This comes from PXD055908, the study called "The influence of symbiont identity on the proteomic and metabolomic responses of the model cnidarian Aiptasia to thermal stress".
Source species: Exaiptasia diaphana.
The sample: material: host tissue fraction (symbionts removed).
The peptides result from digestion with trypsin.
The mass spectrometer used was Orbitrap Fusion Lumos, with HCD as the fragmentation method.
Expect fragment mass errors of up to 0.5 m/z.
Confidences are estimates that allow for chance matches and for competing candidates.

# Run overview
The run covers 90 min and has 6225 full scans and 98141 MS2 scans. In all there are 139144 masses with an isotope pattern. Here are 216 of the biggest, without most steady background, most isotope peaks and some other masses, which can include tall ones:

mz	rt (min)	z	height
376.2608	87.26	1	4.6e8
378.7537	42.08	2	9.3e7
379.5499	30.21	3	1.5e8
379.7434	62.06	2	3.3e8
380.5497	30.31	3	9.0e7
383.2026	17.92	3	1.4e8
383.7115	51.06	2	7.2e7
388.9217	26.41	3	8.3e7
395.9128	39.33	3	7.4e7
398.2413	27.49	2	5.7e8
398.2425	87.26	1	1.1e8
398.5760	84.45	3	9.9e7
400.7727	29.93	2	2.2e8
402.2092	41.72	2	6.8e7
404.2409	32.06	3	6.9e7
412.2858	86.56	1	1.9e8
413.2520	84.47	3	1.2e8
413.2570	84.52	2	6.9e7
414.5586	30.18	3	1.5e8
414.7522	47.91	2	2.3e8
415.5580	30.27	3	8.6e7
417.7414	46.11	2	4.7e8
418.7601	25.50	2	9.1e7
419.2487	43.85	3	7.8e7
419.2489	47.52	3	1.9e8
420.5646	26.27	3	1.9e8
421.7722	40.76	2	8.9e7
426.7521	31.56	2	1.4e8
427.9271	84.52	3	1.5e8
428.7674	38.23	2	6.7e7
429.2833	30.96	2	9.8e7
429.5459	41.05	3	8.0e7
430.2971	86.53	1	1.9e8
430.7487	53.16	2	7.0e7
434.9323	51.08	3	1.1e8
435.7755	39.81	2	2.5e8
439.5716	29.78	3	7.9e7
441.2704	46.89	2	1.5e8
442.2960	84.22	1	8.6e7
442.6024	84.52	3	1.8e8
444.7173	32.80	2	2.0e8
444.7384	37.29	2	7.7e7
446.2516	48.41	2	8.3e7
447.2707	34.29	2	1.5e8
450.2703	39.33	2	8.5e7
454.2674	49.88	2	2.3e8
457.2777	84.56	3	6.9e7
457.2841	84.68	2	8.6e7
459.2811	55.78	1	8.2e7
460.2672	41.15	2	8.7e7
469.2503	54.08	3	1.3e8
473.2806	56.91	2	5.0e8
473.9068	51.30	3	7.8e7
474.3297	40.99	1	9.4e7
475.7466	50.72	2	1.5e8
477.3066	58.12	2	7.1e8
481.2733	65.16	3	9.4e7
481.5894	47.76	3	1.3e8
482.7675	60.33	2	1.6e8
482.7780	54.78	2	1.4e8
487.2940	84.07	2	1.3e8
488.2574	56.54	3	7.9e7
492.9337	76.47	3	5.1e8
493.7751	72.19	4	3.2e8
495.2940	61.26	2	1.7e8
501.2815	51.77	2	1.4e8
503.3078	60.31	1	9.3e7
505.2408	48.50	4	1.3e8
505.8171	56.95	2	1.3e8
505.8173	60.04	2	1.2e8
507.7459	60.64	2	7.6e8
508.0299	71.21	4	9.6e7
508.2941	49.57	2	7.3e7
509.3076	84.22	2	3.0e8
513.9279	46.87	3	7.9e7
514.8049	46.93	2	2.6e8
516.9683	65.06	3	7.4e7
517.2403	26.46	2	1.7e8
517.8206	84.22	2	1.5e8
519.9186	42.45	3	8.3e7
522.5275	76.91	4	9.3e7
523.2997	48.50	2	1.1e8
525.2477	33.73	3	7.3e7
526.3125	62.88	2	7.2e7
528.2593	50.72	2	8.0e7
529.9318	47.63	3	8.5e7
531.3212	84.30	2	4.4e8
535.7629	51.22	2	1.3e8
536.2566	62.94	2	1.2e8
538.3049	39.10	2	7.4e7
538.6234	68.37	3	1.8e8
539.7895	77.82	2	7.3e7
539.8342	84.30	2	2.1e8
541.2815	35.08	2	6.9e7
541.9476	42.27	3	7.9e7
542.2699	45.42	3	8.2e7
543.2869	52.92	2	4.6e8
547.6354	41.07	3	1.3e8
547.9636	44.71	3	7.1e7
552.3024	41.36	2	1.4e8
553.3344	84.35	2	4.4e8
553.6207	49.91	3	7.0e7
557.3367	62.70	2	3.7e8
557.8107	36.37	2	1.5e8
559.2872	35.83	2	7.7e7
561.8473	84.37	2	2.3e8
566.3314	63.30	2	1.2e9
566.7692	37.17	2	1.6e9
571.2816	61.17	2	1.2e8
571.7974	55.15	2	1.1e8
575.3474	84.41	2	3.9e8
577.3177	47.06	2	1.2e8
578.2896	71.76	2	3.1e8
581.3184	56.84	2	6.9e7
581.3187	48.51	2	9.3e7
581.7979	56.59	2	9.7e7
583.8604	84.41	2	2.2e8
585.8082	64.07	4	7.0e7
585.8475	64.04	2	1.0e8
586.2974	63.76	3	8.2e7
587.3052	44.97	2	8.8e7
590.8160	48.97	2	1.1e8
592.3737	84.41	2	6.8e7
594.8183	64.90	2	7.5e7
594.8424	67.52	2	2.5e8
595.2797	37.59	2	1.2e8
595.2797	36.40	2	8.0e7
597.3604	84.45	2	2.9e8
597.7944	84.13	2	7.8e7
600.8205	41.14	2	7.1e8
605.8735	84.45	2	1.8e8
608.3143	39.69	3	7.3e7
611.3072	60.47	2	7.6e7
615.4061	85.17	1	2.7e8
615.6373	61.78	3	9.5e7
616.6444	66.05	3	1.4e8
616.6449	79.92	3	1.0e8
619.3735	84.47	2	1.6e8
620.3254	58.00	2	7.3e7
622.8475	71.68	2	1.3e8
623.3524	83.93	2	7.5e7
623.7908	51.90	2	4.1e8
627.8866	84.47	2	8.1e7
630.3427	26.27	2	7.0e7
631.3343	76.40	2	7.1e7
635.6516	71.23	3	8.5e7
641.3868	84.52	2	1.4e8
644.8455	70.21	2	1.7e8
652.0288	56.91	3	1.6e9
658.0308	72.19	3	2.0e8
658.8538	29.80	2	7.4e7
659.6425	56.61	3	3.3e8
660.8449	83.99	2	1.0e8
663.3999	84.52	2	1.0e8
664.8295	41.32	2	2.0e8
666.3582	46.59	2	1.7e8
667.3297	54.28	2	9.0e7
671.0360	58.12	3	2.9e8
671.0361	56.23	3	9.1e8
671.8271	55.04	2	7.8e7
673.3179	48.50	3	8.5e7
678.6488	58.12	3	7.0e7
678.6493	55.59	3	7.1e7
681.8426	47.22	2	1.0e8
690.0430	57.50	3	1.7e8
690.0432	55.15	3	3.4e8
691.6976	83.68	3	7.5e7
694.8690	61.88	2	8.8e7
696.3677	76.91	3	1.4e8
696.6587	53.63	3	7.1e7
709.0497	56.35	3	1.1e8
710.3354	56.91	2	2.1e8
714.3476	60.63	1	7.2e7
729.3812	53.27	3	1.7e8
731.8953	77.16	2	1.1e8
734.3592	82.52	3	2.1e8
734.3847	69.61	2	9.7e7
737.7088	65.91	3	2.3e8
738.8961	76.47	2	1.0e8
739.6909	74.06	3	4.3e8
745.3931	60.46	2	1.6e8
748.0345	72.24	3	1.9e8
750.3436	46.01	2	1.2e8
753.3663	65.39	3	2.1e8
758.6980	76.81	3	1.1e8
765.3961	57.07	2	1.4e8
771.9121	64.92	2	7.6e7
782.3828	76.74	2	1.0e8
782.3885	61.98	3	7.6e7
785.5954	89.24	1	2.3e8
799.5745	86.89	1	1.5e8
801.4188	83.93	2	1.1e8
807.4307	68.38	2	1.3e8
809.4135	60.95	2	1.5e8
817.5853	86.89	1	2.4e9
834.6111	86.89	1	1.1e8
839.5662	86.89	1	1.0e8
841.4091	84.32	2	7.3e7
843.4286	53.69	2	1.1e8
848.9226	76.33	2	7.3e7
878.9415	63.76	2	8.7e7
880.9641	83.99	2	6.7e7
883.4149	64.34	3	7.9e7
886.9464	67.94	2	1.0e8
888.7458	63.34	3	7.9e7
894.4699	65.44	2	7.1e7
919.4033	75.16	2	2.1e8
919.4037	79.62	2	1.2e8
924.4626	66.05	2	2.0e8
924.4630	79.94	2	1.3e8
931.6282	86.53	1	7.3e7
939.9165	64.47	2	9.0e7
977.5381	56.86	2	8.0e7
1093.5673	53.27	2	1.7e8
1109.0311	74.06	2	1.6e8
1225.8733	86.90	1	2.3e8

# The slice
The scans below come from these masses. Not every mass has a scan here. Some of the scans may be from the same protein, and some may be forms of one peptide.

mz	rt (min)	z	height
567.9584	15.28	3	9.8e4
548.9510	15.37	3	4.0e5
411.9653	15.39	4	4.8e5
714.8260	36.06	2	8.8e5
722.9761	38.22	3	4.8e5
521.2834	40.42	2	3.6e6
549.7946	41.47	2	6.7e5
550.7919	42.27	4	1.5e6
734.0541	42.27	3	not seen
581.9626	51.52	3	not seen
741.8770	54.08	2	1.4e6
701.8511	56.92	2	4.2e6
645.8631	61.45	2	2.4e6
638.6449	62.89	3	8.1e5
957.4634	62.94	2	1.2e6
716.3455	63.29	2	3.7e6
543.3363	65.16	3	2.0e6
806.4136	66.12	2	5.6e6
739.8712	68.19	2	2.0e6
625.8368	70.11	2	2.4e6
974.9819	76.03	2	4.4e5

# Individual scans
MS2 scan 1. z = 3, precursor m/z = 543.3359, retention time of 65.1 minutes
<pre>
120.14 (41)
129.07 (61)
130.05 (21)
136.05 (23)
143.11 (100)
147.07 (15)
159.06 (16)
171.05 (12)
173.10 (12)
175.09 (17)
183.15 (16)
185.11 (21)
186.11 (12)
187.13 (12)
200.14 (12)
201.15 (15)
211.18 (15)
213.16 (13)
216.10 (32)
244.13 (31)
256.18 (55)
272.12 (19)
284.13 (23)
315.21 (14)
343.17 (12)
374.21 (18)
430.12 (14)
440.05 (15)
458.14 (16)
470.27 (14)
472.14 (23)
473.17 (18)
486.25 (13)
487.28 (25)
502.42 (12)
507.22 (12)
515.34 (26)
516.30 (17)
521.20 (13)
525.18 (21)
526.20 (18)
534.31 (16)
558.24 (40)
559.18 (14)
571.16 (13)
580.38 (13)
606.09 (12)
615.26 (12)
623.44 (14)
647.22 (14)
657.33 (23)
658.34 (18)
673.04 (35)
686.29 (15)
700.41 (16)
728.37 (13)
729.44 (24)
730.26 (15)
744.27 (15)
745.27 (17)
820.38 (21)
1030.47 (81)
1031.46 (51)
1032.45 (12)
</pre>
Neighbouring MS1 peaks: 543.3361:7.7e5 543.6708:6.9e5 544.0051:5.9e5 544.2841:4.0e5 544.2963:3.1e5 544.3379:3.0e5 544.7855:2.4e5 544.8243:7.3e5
Best match: (cam)-ILVSKPLYVALAQR, probable
Fragment ions: y1 (175.09), y3 (374.21), y4 (487.28), y4²⁺ (244.13), y5 (558.24), y6 (657.33), y7 (820.38), y9 (1030.47), y11²⁺ (623.44), y12²⁺ (673.04), y13²⁺ (729.44), b1 (171.05), b2 (284.13), b4 (470.27), b8²⁺ (486.25), a1 (143.11), a2 (256.18), imm(Y) (136.05), y5 iso1 (559.18), y9 iso1 (1031.46)

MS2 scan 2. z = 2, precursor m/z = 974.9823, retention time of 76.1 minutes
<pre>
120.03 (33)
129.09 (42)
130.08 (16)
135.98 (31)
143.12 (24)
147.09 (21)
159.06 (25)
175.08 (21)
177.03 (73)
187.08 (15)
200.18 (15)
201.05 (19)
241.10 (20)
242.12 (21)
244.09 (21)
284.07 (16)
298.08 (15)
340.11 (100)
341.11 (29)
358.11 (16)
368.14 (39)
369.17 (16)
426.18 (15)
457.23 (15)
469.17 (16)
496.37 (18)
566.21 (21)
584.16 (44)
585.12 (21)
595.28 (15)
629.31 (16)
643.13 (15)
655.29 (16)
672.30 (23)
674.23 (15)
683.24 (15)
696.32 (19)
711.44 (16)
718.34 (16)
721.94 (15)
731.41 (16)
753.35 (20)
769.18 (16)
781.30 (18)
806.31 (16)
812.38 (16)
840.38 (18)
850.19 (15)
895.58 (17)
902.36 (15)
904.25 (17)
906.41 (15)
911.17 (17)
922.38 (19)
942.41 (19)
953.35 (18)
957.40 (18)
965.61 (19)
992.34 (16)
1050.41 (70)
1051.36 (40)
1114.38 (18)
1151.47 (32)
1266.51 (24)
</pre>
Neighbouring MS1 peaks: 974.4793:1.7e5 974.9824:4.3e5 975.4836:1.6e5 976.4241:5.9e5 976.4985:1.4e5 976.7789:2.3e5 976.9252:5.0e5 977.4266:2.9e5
Best match: (cam)-FYTDVDTPLSGTYSVVK, favoured
Fragment ions: y1 (147.09), y5 (595.28), y6 (696.32), y7 (753.35), y8 (840.38), y9 (953.35), y10 (1050.41), y11 (1151.47), y12 (1266.51), b2 (368.14), b3 (469.17), b4 (584.16), b5 (683.24), y1-H2O (129.09), b4-H2O (566.21), a1 (177.03), a2 (340.11), a5 (655.29), imm(F) (120.03), imm(Y) (135.98), b4 iso1 (585.12), y10 iso1 (1051.36)

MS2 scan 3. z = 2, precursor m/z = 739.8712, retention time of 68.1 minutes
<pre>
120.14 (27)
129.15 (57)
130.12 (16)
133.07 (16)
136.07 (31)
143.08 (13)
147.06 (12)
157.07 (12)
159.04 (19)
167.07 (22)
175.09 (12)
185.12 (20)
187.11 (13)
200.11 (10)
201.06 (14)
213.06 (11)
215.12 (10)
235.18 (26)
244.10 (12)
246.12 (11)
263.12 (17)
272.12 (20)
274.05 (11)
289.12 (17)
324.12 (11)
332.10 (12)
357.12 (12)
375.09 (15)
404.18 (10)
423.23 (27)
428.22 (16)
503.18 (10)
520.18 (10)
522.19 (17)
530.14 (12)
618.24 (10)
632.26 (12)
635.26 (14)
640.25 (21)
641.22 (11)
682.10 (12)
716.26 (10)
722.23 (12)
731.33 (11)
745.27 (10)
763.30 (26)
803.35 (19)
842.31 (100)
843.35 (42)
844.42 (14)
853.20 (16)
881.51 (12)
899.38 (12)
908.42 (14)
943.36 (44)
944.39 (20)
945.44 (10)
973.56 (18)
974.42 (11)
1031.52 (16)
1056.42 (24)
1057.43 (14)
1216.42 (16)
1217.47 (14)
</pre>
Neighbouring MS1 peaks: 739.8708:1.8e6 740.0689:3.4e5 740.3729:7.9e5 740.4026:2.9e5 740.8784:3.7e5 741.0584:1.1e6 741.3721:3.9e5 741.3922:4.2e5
Best match: VYC(cam)LTPLLDDNR, secure
Fragment ions: y1 (175.09), y2 (289.12), y3 (404.18), y5 (632.26), y6 (745.27), y7 (842.31), y8 (943.36), y9 (1056.42), y10 (1216.42), b2 (263.12), b3 (423.23), y1-H2O (157.07), y2-NH3 (272.12), b6-H2O (716.26), a2 (235.18), imm(Y) (136.07), y7 iso1 (843.35), y8 iso1 (944.39), y10 iso1 (1217.47)

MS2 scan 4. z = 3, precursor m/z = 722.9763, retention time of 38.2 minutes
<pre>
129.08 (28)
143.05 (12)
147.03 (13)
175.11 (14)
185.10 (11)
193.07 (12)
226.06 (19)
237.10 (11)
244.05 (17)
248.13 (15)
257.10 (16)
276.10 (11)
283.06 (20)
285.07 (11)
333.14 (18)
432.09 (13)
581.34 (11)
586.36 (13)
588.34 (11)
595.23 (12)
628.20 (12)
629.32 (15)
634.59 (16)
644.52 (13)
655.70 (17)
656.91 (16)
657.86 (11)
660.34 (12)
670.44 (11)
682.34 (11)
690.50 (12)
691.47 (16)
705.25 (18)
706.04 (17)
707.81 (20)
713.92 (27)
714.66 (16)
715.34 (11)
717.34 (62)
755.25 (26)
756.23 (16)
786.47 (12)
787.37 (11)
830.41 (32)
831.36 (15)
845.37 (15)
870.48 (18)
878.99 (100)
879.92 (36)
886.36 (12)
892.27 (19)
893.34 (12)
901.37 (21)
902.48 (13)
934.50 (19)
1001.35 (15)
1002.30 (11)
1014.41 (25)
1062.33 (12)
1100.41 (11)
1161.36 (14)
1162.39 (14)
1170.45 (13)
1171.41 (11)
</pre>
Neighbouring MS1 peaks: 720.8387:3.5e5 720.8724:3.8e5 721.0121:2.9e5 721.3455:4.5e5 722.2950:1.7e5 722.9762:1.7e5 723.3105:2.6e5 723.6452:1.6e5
Best match: QGPQPSGTTC(cam)NFHC(cam)SEGFR, secure
Fragment ions: y1 (175.11), y6 (755.25), y7 (892.27), y11²⁺ (707.81), y15²⁺ (878.99), y15³⁺ (586.36), b3 (283.06), b10 (1014.41), y5 or b6 (595.23), y14²⁺ or b15²⁺ (830.41), p-H2O³⁺ (717.34), y6 iso1 (756.23), y7 iso1 (893.34)

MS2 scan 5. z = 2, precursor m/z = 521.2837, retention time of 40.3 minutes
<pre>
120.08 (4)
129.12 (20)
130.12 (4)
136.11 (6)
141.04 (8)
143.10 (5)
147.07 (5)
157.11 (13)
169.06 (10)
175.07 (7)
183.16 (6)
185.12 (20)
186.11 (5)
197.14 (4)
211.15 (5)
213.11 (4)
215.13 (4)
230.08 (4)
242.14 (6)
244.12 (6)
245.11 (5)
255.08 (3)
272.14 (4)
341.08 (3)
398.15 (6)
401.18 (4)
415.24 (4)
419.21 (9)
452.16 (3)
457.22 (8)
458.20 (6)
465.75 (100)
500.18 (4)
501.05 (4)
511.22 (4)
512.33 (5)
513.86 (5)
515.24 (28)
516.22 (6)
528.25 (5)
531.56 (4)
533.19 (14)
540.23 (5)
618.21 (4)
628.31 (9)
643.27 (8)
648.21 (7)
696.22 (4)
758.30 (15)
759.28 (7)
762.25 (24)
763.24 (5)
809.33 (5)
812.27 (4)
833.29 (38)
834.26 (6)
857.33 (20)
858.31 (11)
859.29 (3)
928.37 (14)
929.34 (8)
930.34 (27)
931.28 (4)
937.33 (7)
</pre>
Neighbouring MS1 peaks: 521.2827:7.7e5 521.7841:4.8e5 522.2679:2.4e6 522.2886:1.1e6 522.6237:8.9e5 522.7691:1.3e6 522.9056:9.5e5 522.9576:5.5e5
Best match: IAVDDLGNPK, secure
Fragment ions: y1 (147.07), y2 (244.12), y4 (415.24), y5 (528.25), y6 (643.27), y7 (758.30), y8 (857.33), y9 (928.37), b2 (185.12), y1-H2O (129.12), y3-NH3 (341.08), y4-NH3 (398.15), y5-NH3 (511.22), a2 (157.11), y7 iso1 (759.28), y8 iso1 (858.31), y9 iso1 (929.34)

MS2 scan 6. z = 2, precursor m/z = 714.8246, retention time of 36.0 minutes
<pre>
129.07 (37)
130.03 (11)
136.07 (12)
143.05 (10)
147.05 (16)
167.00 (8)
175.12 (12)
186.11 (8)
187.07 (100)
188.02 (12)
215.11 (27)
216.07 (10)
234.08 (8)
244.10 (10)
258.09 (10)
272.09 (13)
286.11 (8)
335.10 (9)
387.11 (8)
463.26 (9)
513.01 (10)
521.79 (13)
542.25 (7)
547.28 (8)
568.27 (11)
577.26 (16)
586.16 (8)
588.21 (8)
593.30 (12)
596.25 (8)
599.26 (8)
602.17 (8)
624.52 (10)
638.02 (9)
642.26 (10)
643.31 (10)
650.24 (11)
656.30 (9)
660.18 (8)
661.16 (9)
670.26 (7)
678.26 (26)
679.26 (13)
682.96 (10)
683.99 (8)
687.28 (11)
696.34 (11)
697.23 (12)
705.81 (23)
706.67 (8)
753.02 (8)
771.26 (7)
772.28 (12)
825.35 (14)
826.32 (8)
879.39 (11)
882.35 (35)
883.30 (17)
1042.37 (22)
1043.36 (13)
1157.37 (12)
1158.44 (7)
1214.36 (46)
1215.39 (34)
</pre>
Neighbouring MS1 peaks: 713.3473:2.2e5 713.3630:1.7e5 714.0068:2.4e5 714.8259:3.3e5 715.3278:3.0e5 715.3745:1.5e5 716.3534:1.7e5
Best match: TLGDC(cam)GFTNQTSK, secure
Fragment ions: y1 (147.05), y2 (234.08), y3 (335.10), y4 (463.26), y5 (577.26), y6 (678.26), y7 (825.35), y8 (882.35), y9 (1042.37), y9²⁺ (521.79), y10 (1157.37), y11 (1214.36), b2 (215.11), b3 (272.09), b4 (387.11), b5 (547.28), y1-H2O (129.07), y6-H2O (660.18), b6-H2O (586.16), a2 (187.07), a3 (244.10), p-H2O²⁺ (705.81), y6 iso1 (679.26), y7 iso1 (826.32), y8 iso1 (883.30), y9 iso1 (1043.36), y10 iso1 (1158.44), y11 iso1 (1215.39)

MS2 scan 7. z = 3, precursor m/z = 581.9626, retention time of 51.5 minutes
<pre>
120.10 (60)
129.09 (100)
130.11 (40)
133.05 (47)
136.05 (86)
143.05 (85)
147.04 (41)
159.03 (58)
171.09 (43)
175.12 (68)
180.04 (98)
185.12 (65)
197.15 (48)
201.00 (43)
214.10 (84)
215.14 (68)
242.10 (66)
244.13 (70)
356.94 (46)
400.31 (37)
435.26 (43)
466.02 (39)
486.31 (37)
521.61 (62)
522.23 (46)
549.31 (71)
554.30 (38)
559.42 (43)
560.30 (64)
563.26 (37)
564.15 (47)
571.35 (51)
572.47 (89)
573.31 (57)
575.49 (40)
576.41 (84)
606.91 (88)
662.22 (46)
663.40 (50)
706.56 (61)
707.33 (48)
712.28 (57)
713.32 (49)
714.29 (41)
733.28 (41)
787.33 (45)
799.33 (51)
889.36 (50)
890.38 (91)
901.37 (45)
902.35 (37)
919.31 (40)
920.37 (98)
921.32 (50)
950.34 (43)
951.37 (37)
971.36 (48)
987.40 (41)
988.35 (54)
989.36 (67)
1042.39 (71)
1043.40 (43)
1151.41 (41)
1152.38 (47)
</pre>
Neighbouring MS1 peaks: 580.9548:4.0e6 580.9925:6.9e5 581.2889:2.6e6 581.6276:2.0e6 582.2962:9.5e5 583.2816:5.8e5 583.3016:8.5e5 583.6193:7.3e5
Best match: VAC(cam)SLAVAGDHLNPYR at M+1, secure
Fragment ions: y1 (175.12), y3 (435.26), y4 (549.31), y5 (662.22), y6 (799.33), y8 (971.36), y8²⁺ (486.31), y9 (1042.39), y9²⁺ (521.61), y10²⁺ (571.35), y11²⁺ (606.91), y12²⁺ (663.40), y14²⁺ (787.33), b2 (171.09), a2 (143.05), imm(Y) (136.05), y9 iso1 (1043.40)

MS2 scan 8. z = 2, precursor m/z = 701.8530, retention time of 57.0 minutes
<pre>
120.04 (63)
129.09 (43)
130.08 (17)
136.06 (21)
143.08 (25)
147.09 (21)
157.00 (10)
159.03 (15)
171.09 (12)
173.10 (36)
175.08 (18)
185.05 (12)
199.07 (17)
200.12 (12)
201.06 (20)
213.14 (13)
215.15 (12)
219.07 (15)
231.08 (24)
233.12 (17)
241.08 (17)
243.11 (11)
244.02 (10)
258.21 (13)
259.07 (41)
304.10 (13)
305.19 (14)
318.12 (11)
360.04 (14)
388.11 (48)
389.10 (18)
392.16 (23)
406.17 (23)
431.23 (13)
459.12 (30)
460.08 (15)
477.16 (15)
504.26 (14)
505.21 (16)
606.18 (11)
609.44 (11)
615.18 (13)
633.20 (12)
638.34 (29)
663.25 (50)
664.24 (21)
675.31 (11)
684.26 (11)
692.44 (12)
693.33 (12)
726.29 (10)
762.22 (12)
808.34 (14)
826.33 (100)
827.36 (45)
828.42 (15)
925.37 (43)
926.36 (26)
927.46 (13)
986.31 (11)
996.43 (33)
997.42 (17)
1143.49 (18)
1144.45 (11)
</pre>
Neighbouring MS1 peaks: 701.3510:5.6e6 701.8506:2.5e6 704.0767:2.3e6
Best match: EEFAVYGTISSAK at M+1, secure
Fragment ions: y1 (147.09), y3 (305.19), y4 (392.16), y5 (505.21), y6 (606.18), y7 (663.25), y8 (826.33), y9 (925.37), y10 (996.43), y11 (1143.49), b2 (259.07), b3 (406.17), b4 (477.16), y1-H2O (129.09), y2-NH3 (201.06), y8-H2O (808.34), b2-H2O (241.08), b3-H2O (388.11), b4-H2O (459.12), a2 (231.08), p-H2O²⁺ (692.44), imm(F) (120.04), imm(Y) (136.06), b3-H2O iso1 (389.10), y7 iso1 (664.24), y8 iso1 (827.36), y9 iso1 (926.36), y10 iso1 (997.42), y11 iso1 (1144.45)

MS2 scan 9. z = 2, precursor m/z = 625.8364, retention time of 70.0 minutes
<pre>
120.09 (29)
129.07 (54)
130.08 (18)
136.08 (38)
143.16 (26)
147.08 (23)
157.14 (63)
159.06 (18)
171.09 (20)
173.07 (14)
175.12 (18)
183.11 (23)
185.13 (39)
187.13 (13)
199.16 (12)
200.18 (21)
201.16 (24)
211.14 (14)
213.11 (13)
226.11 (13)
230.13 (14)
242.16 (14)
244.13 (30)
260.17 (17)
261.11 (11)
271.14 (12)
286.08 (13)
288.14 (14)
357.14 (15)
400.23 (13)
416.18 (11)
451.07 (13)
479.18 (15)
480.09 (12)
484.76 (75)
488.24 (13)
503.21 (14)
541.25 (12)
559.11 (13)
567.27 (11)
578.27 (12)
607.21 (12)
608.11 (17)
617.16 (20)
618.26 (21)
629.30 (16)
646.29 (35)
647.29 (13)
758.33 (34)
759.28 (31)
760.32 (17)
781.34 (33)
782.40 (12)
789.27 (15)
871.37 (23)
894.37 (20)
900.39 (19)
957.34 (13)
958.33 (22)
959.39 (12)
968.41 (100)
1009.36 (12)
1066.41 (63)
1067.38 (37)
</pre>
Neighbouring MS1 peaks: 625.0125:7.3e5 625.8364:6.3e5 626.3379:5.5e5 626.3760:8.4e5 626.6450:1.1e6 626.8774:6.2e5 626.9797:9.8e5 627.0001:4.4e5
Best match: ALGDLYDSLGVK, secure
Fragment ions: y1 (147.08), y4 (416.18), y5 (503.21), y6 (618.26), y7 (781.34), y8 (894.37), y9 (1009.36), y10 (1066.41), b2 (185.13), b3 (242.16), b4 (357.14), y1-H2O (129.07), y3-NH3 (286.08), a2 (157.14), imm(Y) (136.08), y7 iso1 (782.40), y10 iso1 (1067.38)

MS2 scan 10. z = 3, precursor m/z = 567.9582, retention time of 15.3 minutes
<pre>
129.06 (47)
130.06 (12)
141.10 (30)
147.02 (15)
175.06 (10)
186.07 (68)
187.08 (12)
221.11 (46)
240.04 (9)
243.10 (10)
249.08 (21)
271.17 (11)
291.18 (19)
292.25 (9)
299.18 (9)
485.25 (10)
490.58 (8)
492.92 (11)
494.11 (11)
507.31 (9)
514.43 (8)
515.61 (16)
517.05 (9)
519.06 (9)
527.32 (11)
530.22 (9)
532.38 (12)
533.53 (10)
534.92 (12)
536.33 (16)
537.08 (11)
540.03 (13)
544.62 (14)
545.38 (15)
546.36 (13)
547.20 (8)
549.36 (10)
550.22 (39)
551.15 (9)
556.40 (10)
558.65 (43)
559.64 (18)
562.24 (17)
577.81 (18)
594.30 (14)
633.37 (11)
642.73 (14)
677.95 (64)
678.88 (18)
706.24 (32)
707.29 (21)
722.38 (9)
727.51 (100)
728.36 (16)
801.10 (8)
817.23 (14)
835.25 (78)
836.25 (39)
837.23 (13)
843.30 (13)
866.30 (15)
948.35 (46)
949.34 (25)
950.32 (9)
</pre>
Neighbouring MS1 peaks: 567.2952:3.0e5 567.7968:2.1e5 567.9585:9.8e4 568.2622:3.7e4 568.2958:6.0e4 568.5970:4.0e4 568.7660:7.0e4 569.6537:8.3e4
Best match: TFVAESSEEKPH(cam)KR, favoured
Fragment ions: y1 (175.06), y4 (594.30), y9²⁺ (577.81), y11²⁺ (677.95), y12²⁺ (727.51), y13²⁺ (801.10), b2 (249.08), b5-H2O (530.22), a2 (221.11), b9²⁺ or y7²⁺ (490.58), y5 or b7 (722.38), p-H2O³⁺ (562.24)

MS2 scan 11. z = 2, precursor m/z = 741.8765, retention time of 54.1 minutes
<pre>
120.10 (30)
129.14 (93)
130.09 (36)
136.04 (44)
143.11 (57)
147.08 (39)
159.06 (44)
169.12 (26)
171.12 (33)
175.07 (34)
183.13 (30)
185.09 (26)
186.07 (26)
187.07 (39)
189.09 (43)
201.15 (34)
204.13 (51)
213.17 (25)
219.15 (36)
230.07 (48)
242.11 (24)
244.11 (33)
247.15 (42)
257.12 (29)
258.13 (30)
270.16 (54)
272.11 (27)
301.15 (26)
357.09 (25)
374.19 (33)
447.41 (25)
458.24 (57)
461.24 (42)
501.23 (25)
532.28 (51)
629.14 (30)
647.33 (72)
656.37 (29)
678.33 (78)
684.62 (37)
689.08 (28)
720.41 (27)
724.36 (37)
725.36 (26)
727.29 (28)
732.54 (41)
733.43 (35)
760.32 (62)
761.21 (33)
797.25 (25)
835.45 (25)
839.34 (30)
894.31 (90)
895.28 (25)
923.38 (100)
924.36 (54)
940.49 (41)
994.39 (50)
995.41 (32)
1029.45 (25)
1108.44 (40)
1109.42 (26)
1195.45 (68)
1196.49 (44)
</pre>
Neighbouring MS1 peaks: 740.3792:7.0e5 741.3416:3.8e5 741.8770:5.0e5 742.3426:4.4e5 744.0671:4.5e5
Best match: TSVSNAYLDASGIGK, secure
Fragment ions: y1 (147.08), y2 (204.13), y4 (374.19), y5 (461.24), y6 (532.28), y7 (647.33), y8 (760.32), y9 (923.38), y10 (994.39), y11 (1108.44), y12 (1195.45), b2 (189.09), b3-H2O (270.16), b4-H2O (357.09), p-H2O²⁺ (732.54), imm(Y) (136.04), y8 iso1 (761.21), y9 iso1 (924.36), y10 iso1 (995.41), y12 iso1 (1196.49)

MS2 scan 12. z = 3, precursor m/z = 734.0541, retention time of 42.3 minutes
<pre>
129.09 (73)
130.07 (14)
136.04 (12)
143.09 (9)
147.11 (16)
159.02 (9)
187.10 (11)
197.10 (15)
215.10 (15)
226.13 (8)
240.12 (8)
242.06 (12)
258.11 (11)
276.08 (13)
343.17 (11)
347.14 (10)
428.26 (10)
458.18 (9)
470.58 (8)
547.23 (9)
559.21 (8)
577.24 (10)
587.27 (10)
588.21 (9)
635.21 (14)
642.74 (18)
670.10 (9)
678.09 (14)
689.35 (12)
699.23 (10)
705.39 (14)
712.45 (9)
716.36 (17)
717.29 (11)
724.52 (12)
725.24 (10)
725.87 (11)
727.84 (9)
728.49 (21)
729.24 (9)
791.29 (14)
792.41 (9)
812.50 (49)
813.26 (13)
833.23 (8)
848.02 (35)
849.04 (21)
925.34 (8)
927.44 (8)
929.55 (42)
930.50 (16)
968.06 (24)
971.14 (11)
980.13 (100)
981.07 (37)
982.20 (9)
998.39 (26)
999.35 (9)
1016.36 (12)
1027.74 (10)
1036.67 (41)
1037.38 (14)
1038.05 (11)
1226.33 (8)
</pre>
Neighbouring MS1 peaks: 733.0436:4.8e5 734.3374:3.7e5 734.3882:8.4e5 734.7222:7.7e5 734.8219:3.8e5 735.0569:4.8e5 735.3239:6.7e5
Best match: KLTYAPERPQPQPFAEAEK, secure
Fragment ions: y1 (147.11), y2 (276.08), y3 (347.14), y5 (547.23), y7 (791.29), y9 (1016.36), y12²⁺ (699.23), y14²⁺ (812.50), y15²⁺ (848.02), y16²⁺ (929.55), y17²⁺ (980.13), y18²⁺ (1036.67), b2 (242.06), b3 (343.17), b5 (577.24), b12²⁺ (705.39), b16²⁺ (927.44), y1-H2O (129.09), y2-H2O (258.11), y4-H2O (458.18), b5-H2O (559.21), b18²⁺ or y18-H2O²⁺ (1027.74), imm(Y) (136.04), y7 iso1 (792.41)

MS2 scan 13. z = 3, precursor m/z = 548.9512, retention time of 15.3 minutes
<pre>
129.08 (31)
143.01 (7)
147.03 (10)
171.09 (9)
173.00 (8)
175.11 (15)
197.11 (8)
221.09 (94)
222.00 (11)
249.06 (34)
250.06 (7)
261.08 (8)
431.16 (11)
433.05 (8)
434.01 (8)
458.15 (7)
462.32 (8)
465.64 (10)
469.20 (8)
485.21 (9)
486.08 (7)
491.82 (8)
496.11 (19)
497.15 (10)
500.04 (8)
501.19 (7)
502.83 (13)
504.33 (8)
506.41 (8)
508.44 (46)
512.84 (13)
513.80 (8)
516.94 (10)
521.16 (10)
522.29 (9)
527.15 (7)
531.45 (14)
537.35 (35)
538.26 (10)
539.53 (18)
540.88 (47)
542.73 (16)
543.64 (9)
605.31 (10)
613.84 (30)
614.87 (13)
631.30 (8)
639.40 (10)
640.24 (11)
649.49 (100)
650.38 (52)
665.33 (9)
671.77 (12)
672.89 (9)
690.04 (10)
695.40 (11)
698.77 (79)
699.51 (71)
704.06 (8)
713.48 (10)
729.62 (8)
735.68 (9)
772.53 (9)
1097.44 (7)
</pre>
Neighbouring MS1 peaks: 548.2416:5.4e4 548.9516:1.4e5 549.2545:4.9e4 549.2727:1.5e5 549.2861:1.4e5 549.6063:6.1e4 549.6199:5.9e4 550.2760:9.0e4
Best match: TFVAESSEEKPHKR, secure
Fragment ions: y1 (175.11), y4 (537.35), y5 (665.33), y7²⁺ (462.32), y9 (1097.44), y10²⁺ (613.84), y11²⁺ (649.49), y12²⁺ (698.77), y13²⁺ (772.53), b2 (249.06), b12²⁺ (671.77), b13²⁺ (735.68), y12-H2O²⁺ (690.04), a2 (221.09), y4 iso1 (538.26)

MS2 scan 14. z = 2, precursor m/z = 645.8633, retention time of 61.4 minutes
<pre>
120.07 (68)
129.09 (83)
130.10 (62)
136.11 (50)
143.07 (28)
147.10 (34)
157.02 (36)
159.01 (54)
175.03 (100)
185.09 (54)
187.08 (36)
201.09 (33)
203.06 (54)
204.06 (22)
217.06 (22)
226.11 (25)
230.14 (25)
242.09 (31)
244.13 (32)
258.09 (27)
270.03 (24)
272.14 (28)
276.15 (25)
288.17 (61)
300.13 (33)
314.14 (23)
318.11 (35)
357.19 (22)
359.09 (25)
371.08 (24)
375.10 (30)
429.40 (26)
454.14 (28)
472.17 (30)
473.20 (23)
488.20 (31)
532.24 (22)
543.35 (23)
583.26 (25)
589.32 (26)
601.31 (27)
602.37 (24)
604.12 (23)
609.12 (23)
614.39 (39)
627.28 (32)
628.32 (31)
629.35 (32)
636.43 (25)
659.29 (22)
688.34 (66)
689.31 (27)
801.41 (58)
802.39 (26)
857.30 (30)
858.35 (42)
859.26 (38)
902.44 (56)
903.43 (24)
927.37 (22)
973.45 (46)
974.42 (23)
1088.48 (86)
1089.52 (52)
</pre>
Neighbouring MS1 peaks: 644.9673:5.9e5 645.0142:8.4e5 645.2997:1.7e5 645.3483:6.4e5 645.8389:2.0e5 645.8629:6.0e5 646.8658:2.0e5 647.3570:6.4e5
Best match: TTDATISLLVEK, secure
Fragment ions: y1 (147.10), y2 (276.15), y3 (375.10), y4 (488.20), y5 (601.31), y6 (688.34), y7 (801.41), y8 (902.44), y9 (973.45), y10 (1088.48), b2 (203.06), b3 (318.11), y1-H2O (129.09), y2-H2O (258.09), y3-H2O (357.19), y5-H2O (583.26), b2-H2O (185.09), b3-H2O (300.13), b4-H2O (371.08), b5-H2O (472.17), a2 (175.03), y6 iso1 (689.31), y7 iso1 (802.39), y8 iso1 (903.43), y9 iso1 (974.42), y10 iso1 (1089.52)

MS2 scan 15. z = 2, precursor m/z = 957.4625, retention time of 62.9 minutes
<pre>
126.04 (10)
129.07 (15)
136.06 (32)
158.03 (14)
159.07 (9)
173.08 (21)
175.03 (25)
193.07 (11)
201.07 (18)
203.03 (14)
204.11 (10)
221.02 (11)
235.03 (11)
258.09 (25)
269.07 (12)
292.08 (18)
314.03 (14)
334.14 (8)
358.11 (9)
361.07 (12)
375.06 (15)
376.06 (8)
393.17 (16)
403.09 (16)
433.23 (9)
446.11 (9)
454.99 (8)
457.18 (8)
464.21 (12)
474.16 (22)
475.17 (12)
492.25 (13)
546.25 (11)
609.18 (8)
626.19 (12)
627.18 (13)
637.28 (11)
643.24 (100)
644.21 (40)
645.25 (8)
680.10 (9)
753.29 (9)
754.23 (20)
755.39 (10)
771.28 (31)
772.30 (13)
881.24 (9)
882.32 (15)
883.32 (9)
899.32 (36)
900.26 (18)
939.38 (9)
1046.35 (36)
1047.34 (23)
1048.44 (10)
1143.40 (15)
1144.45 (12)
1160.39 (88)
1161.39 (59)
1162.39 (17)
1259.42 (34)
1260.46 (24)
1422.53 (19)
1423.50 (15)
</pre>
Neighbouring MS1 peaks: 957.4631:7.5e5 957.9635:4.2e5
Best match: SLGYAYVNFQQPGNAER, secure
Fragment ions: y1 (175.03), y3 (375.06), y5 (546.25), y6 (643.24), y7 (771.28), y8 (899.32), y9 (1046.35), y10 (1160.39), y11 (1259.42), y12 (1422.53), b2 (201.07), b3 (258.09), b5 (492.25), b7 (754.23), b10 (1143.40), y1-NH3 (158.03), y3-NH3 (358.11), y6-NH3 (626.19), y7-H2O (753.29), y8-NH3 (882.32), b4-H2O (403.09), b5-H2O (474.16), b6-H2O (637.28), a2 (173.08), a4 (393.17), a5 (464.21), a6 (627.18), imm(Y) (136.06), y6 iso1 (644.21), b7 iso1 (755.39), y7 iso1 (772.30), y8-NH3 iso1 (883.32), y8 iso1 (900.26), y9 iso1 (1047.34), b10 iso1 (1144.45), y10 iso1 (1161.39), y11 iso1 (1260.46), y12 iso1 (1423.50)

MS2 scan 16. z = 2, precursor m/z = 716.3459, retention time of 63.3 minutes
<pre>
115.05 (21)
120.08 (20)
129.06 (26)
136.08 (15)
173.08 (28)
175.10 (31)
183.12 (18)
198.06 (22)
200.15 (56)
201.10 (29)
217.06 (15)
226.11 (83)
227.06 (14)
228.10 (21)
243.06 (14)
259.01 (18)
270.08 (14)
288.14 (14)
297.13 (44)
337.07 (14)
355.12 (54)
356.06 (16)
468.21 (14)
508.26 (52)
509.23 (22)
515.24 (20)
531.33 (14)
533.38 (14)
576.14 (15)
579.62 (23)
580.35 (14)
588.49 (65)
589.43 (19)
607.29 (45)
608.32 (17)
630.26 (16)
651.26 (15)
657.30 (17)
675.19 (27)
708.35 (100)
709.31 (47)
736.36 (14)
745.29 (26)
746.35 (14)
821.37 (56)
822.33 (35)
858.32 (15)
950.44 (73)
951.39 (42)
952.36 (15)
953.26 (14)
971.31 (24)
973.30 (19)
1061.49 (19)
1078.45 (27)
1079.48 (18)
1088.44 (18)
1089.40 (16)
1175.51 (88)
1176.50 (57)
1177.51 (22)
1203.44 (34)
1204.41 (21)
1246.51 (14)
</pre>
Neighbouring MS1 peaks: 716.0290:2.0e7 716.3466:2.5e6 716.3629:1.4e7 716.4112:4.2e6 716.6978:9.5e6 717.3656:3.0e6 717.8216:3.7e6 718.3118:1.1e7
Best match: NLDDDIDDVQLR at M+1, probable
Fragment ions: y1 (175.10), y2 (288.14), y4 (515.24), y5 (630.26), y6 (745.29), y7 (858.32), y8 (973.30), y9 (1088.44), y10 (1203.44), b2 (228.10), y2-H2O (270.08), a2 (200.15), y6 iso1 (746.35), y10 iso1 (1204.41)

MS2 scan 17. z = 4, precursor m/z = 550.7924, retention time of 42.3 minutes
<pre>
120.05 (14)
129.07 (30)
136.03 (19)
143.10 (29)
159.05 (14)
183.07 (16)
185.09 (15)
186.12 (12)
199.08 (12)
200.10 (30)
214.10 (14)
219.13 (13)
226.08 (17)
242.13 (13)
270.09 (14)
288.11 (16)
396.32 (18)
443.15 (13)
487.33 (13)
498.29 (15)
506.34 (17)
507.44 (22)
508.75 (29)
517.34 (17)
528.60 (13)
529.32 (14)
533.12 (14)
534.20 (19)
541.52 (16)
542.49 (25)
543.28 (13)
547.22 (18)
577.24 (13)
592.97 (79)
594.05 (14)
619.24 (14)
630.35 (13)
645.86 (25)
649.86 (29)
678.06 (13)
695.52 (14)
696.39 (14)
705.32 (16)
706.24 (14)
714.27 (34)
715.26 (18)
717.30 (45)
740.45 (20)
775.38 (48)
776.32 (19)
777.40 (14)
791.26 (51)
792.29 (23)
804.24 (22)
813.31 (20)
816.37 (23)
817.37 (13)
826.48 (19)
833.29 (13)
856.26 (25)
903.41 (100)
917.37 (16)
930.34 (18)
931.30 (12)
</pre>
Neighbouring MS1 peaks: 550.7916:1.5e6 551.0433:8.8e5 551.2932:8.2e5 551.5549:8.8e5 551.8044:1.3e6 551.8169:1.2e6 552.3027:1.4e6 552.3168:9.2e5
The same neutral mass as scan 12, at another charge and at about the same time. Recurring here: scan 12's b2, b5, b12²⁺, y5 and y7.
Best match: KLTYAPERPQPQPFAEAEK, probable
Fragment ions: y5 (547.22), y7 (791.26), y9²⁺ (508.75), b2 (242.13), b4 (506.34), b5 (577.24), b10²⁺ (592.97), b12²⁺ (705.32), y1-H2O (129.07), a2 (214.10), a7 (775.38), imm(F) (120.05), imm(Y) (136.03), y7 iso1 (792.29)

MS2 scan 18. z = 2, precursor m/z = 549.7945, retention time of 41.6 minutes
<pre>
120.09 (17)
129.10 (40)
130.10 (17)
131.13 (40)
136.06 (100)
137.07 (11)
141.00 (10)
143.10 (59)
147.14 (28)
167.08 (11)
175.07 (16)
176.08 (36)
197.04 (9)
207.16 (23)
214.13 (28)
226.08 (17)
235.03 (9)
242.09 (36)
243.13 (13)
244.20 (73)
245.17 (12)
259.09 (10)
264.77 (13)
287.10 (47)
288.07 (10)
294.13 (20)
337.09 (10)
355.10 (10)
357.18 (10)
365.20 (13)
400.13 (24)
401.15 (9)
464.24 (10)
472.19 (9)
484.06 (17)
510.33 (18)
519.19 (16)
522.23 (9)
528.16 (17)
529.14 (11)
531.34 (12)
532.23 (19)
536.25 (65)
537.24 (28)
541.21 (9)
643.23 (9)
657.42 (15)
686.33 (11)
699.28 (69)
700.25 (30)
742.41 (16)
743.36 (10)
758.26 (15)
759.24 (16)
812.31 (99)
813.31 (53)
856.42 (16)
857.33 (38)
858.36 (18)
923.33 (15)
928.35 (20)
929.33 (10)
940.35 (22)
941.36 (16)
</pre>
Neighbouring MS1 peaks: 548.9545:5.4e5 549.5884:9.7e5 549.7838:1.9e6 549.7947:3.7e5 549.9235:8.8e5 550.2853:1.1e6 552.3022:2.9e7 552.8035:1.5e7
Compared with scan 5, this peptide measures about 57.02 Da heavier. Shared peaks include that scan's y1, y2, y5, y6, y7, y8 and y9. Shifted by that mass: that scan's b2 to 242.09.
Best match: (cam)-IAVDDLGNPK, favoured
Fragment ions: y1 (147.14), y2 (244.20), y5 (528.16), y5²⁺ (264.77), y6 (643.23), y7 (758.26), y8 (857.33), y9 (928.35), b2 (242.09), y1-H2O (129.10), y2-H2O (226.08), a1 (143.10), a2 (214.13), y8 iso1 (858.36), y9 iso1 (929.33)

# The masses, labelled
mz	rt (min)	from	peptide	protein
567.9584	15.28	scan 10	TFVAESSEEKPH(cam)KR (uncertain)	Arrestin C-terminal-like domain-containing protein (A0A913XT35), if the peptide is right
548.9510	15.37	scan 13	TFVAESSEEKPHKR	Arrestin C-terminal-like domain-containing protein (A0A913XT35)
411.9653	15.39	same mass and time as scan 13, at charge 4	TFVAESSEEKPHKR	Arrestin C-terminal-like domain-containing protein (A0A913XT35)
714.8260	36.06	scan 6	TLGDC(cam)GFTNQTSK	Elongin-B (A0A913Y444)
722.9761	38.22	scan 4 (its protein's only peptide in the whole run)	QGPQPSGTTC(cam)NFHC(cam)SEGFR	ZP domain-containing protein (A0A913WWH9) (rests on one peptide)
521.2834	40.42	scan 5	IAVDDLGNPK	Polyadenylate-binding protein (A0A913XXZ3)
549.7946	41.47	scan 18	(cam)-IAVDDLGNPK (uncertain)	Polyadenylate-binding protein (A0A913XXZ3), if the peptide is right
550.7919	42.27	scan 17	KLTYAPERPQPQPFAEAEK	Arrestin C-terminal-like domain-containing protein (A0A913XT35)
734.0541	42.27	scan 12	KLTYAPERPQPQPFAEAEK	Arrestin C-terminal-like domain-containing protein (A0A913XT35)
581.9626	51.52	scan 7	VAC(cam)SLAVAGDHLNPYR at M+1	Superoxide dismutase copper/zinc binding domain-containing protein (A0A913X8X9)
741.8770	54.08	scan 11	TSVSNAYLDASGIGK	VWFA domain-containing protein (A0A913YF47)
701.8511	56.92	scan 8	EEFAVYGTISSAK at M+1	Polyadenylate-binding protein (A0A913XXZ3)
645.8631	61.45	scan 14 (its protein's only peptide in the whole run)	TTDATISLLVEK	PDZ domain-containing protein (A0A913WPZ3) (rests on one peptide)
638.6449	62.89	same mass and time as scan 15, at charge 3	SLGYAYVNFQQPGNAER	Polyadenylate-binding protein (A0A913XXZ3)
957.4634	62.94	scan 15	SLGYAYVNFQQPGNAER	Polyadenylate-binding protein (A0A913XXZ3)
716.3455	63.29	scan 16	NLDDDIDDVQLR at M+1	Polyadenylate-binding protein (A0A913XXZ3)
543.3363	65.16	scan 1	(cam)-ILVSKPLYVALAQR	Polyadenylate-binding protein (A0A913XXZ3)
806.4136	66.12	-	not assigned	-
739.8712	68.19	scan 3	VYC(cam)LTPLLDDNR	Arrestin C-terminal-like domain-containing protein (A0A913XT35)
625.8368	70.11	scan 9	ALGDLYDSLGVK	VWFA domain-containing protein (A0A913YF47)
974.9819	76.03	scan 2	(cam)-FYTDVDTPLSGTYSVVK (uncertain)	Superoxide dismutase copper/zinc binding domain-containing protein (A0A913X8X9), if the peptide is right

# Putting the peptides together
- Scans 1, 5, 8, 15 and 16: 5 peptides of Polyadenylate-binding protein (A0A913XXZ3). These scans cover residues 53-69, 132-141, 304-328 and 362-375 of its 630 residues. Scan 18 may belong here too.
- Scans 3, 12, 13 and 17: 3 peptides of Arrestin C-terminal-like domain-containing protein (A0A913XT35). These scans cover residues 162-175, 184-202 and 287-298 of its 437 residues. Scan 10 may belong here too.
- Scans 9 and 11: 2 peptides of VWFA domain-containing protein (A0A913YF47). These scans cover residues 669-680 and 813-827 of its 1174 residues.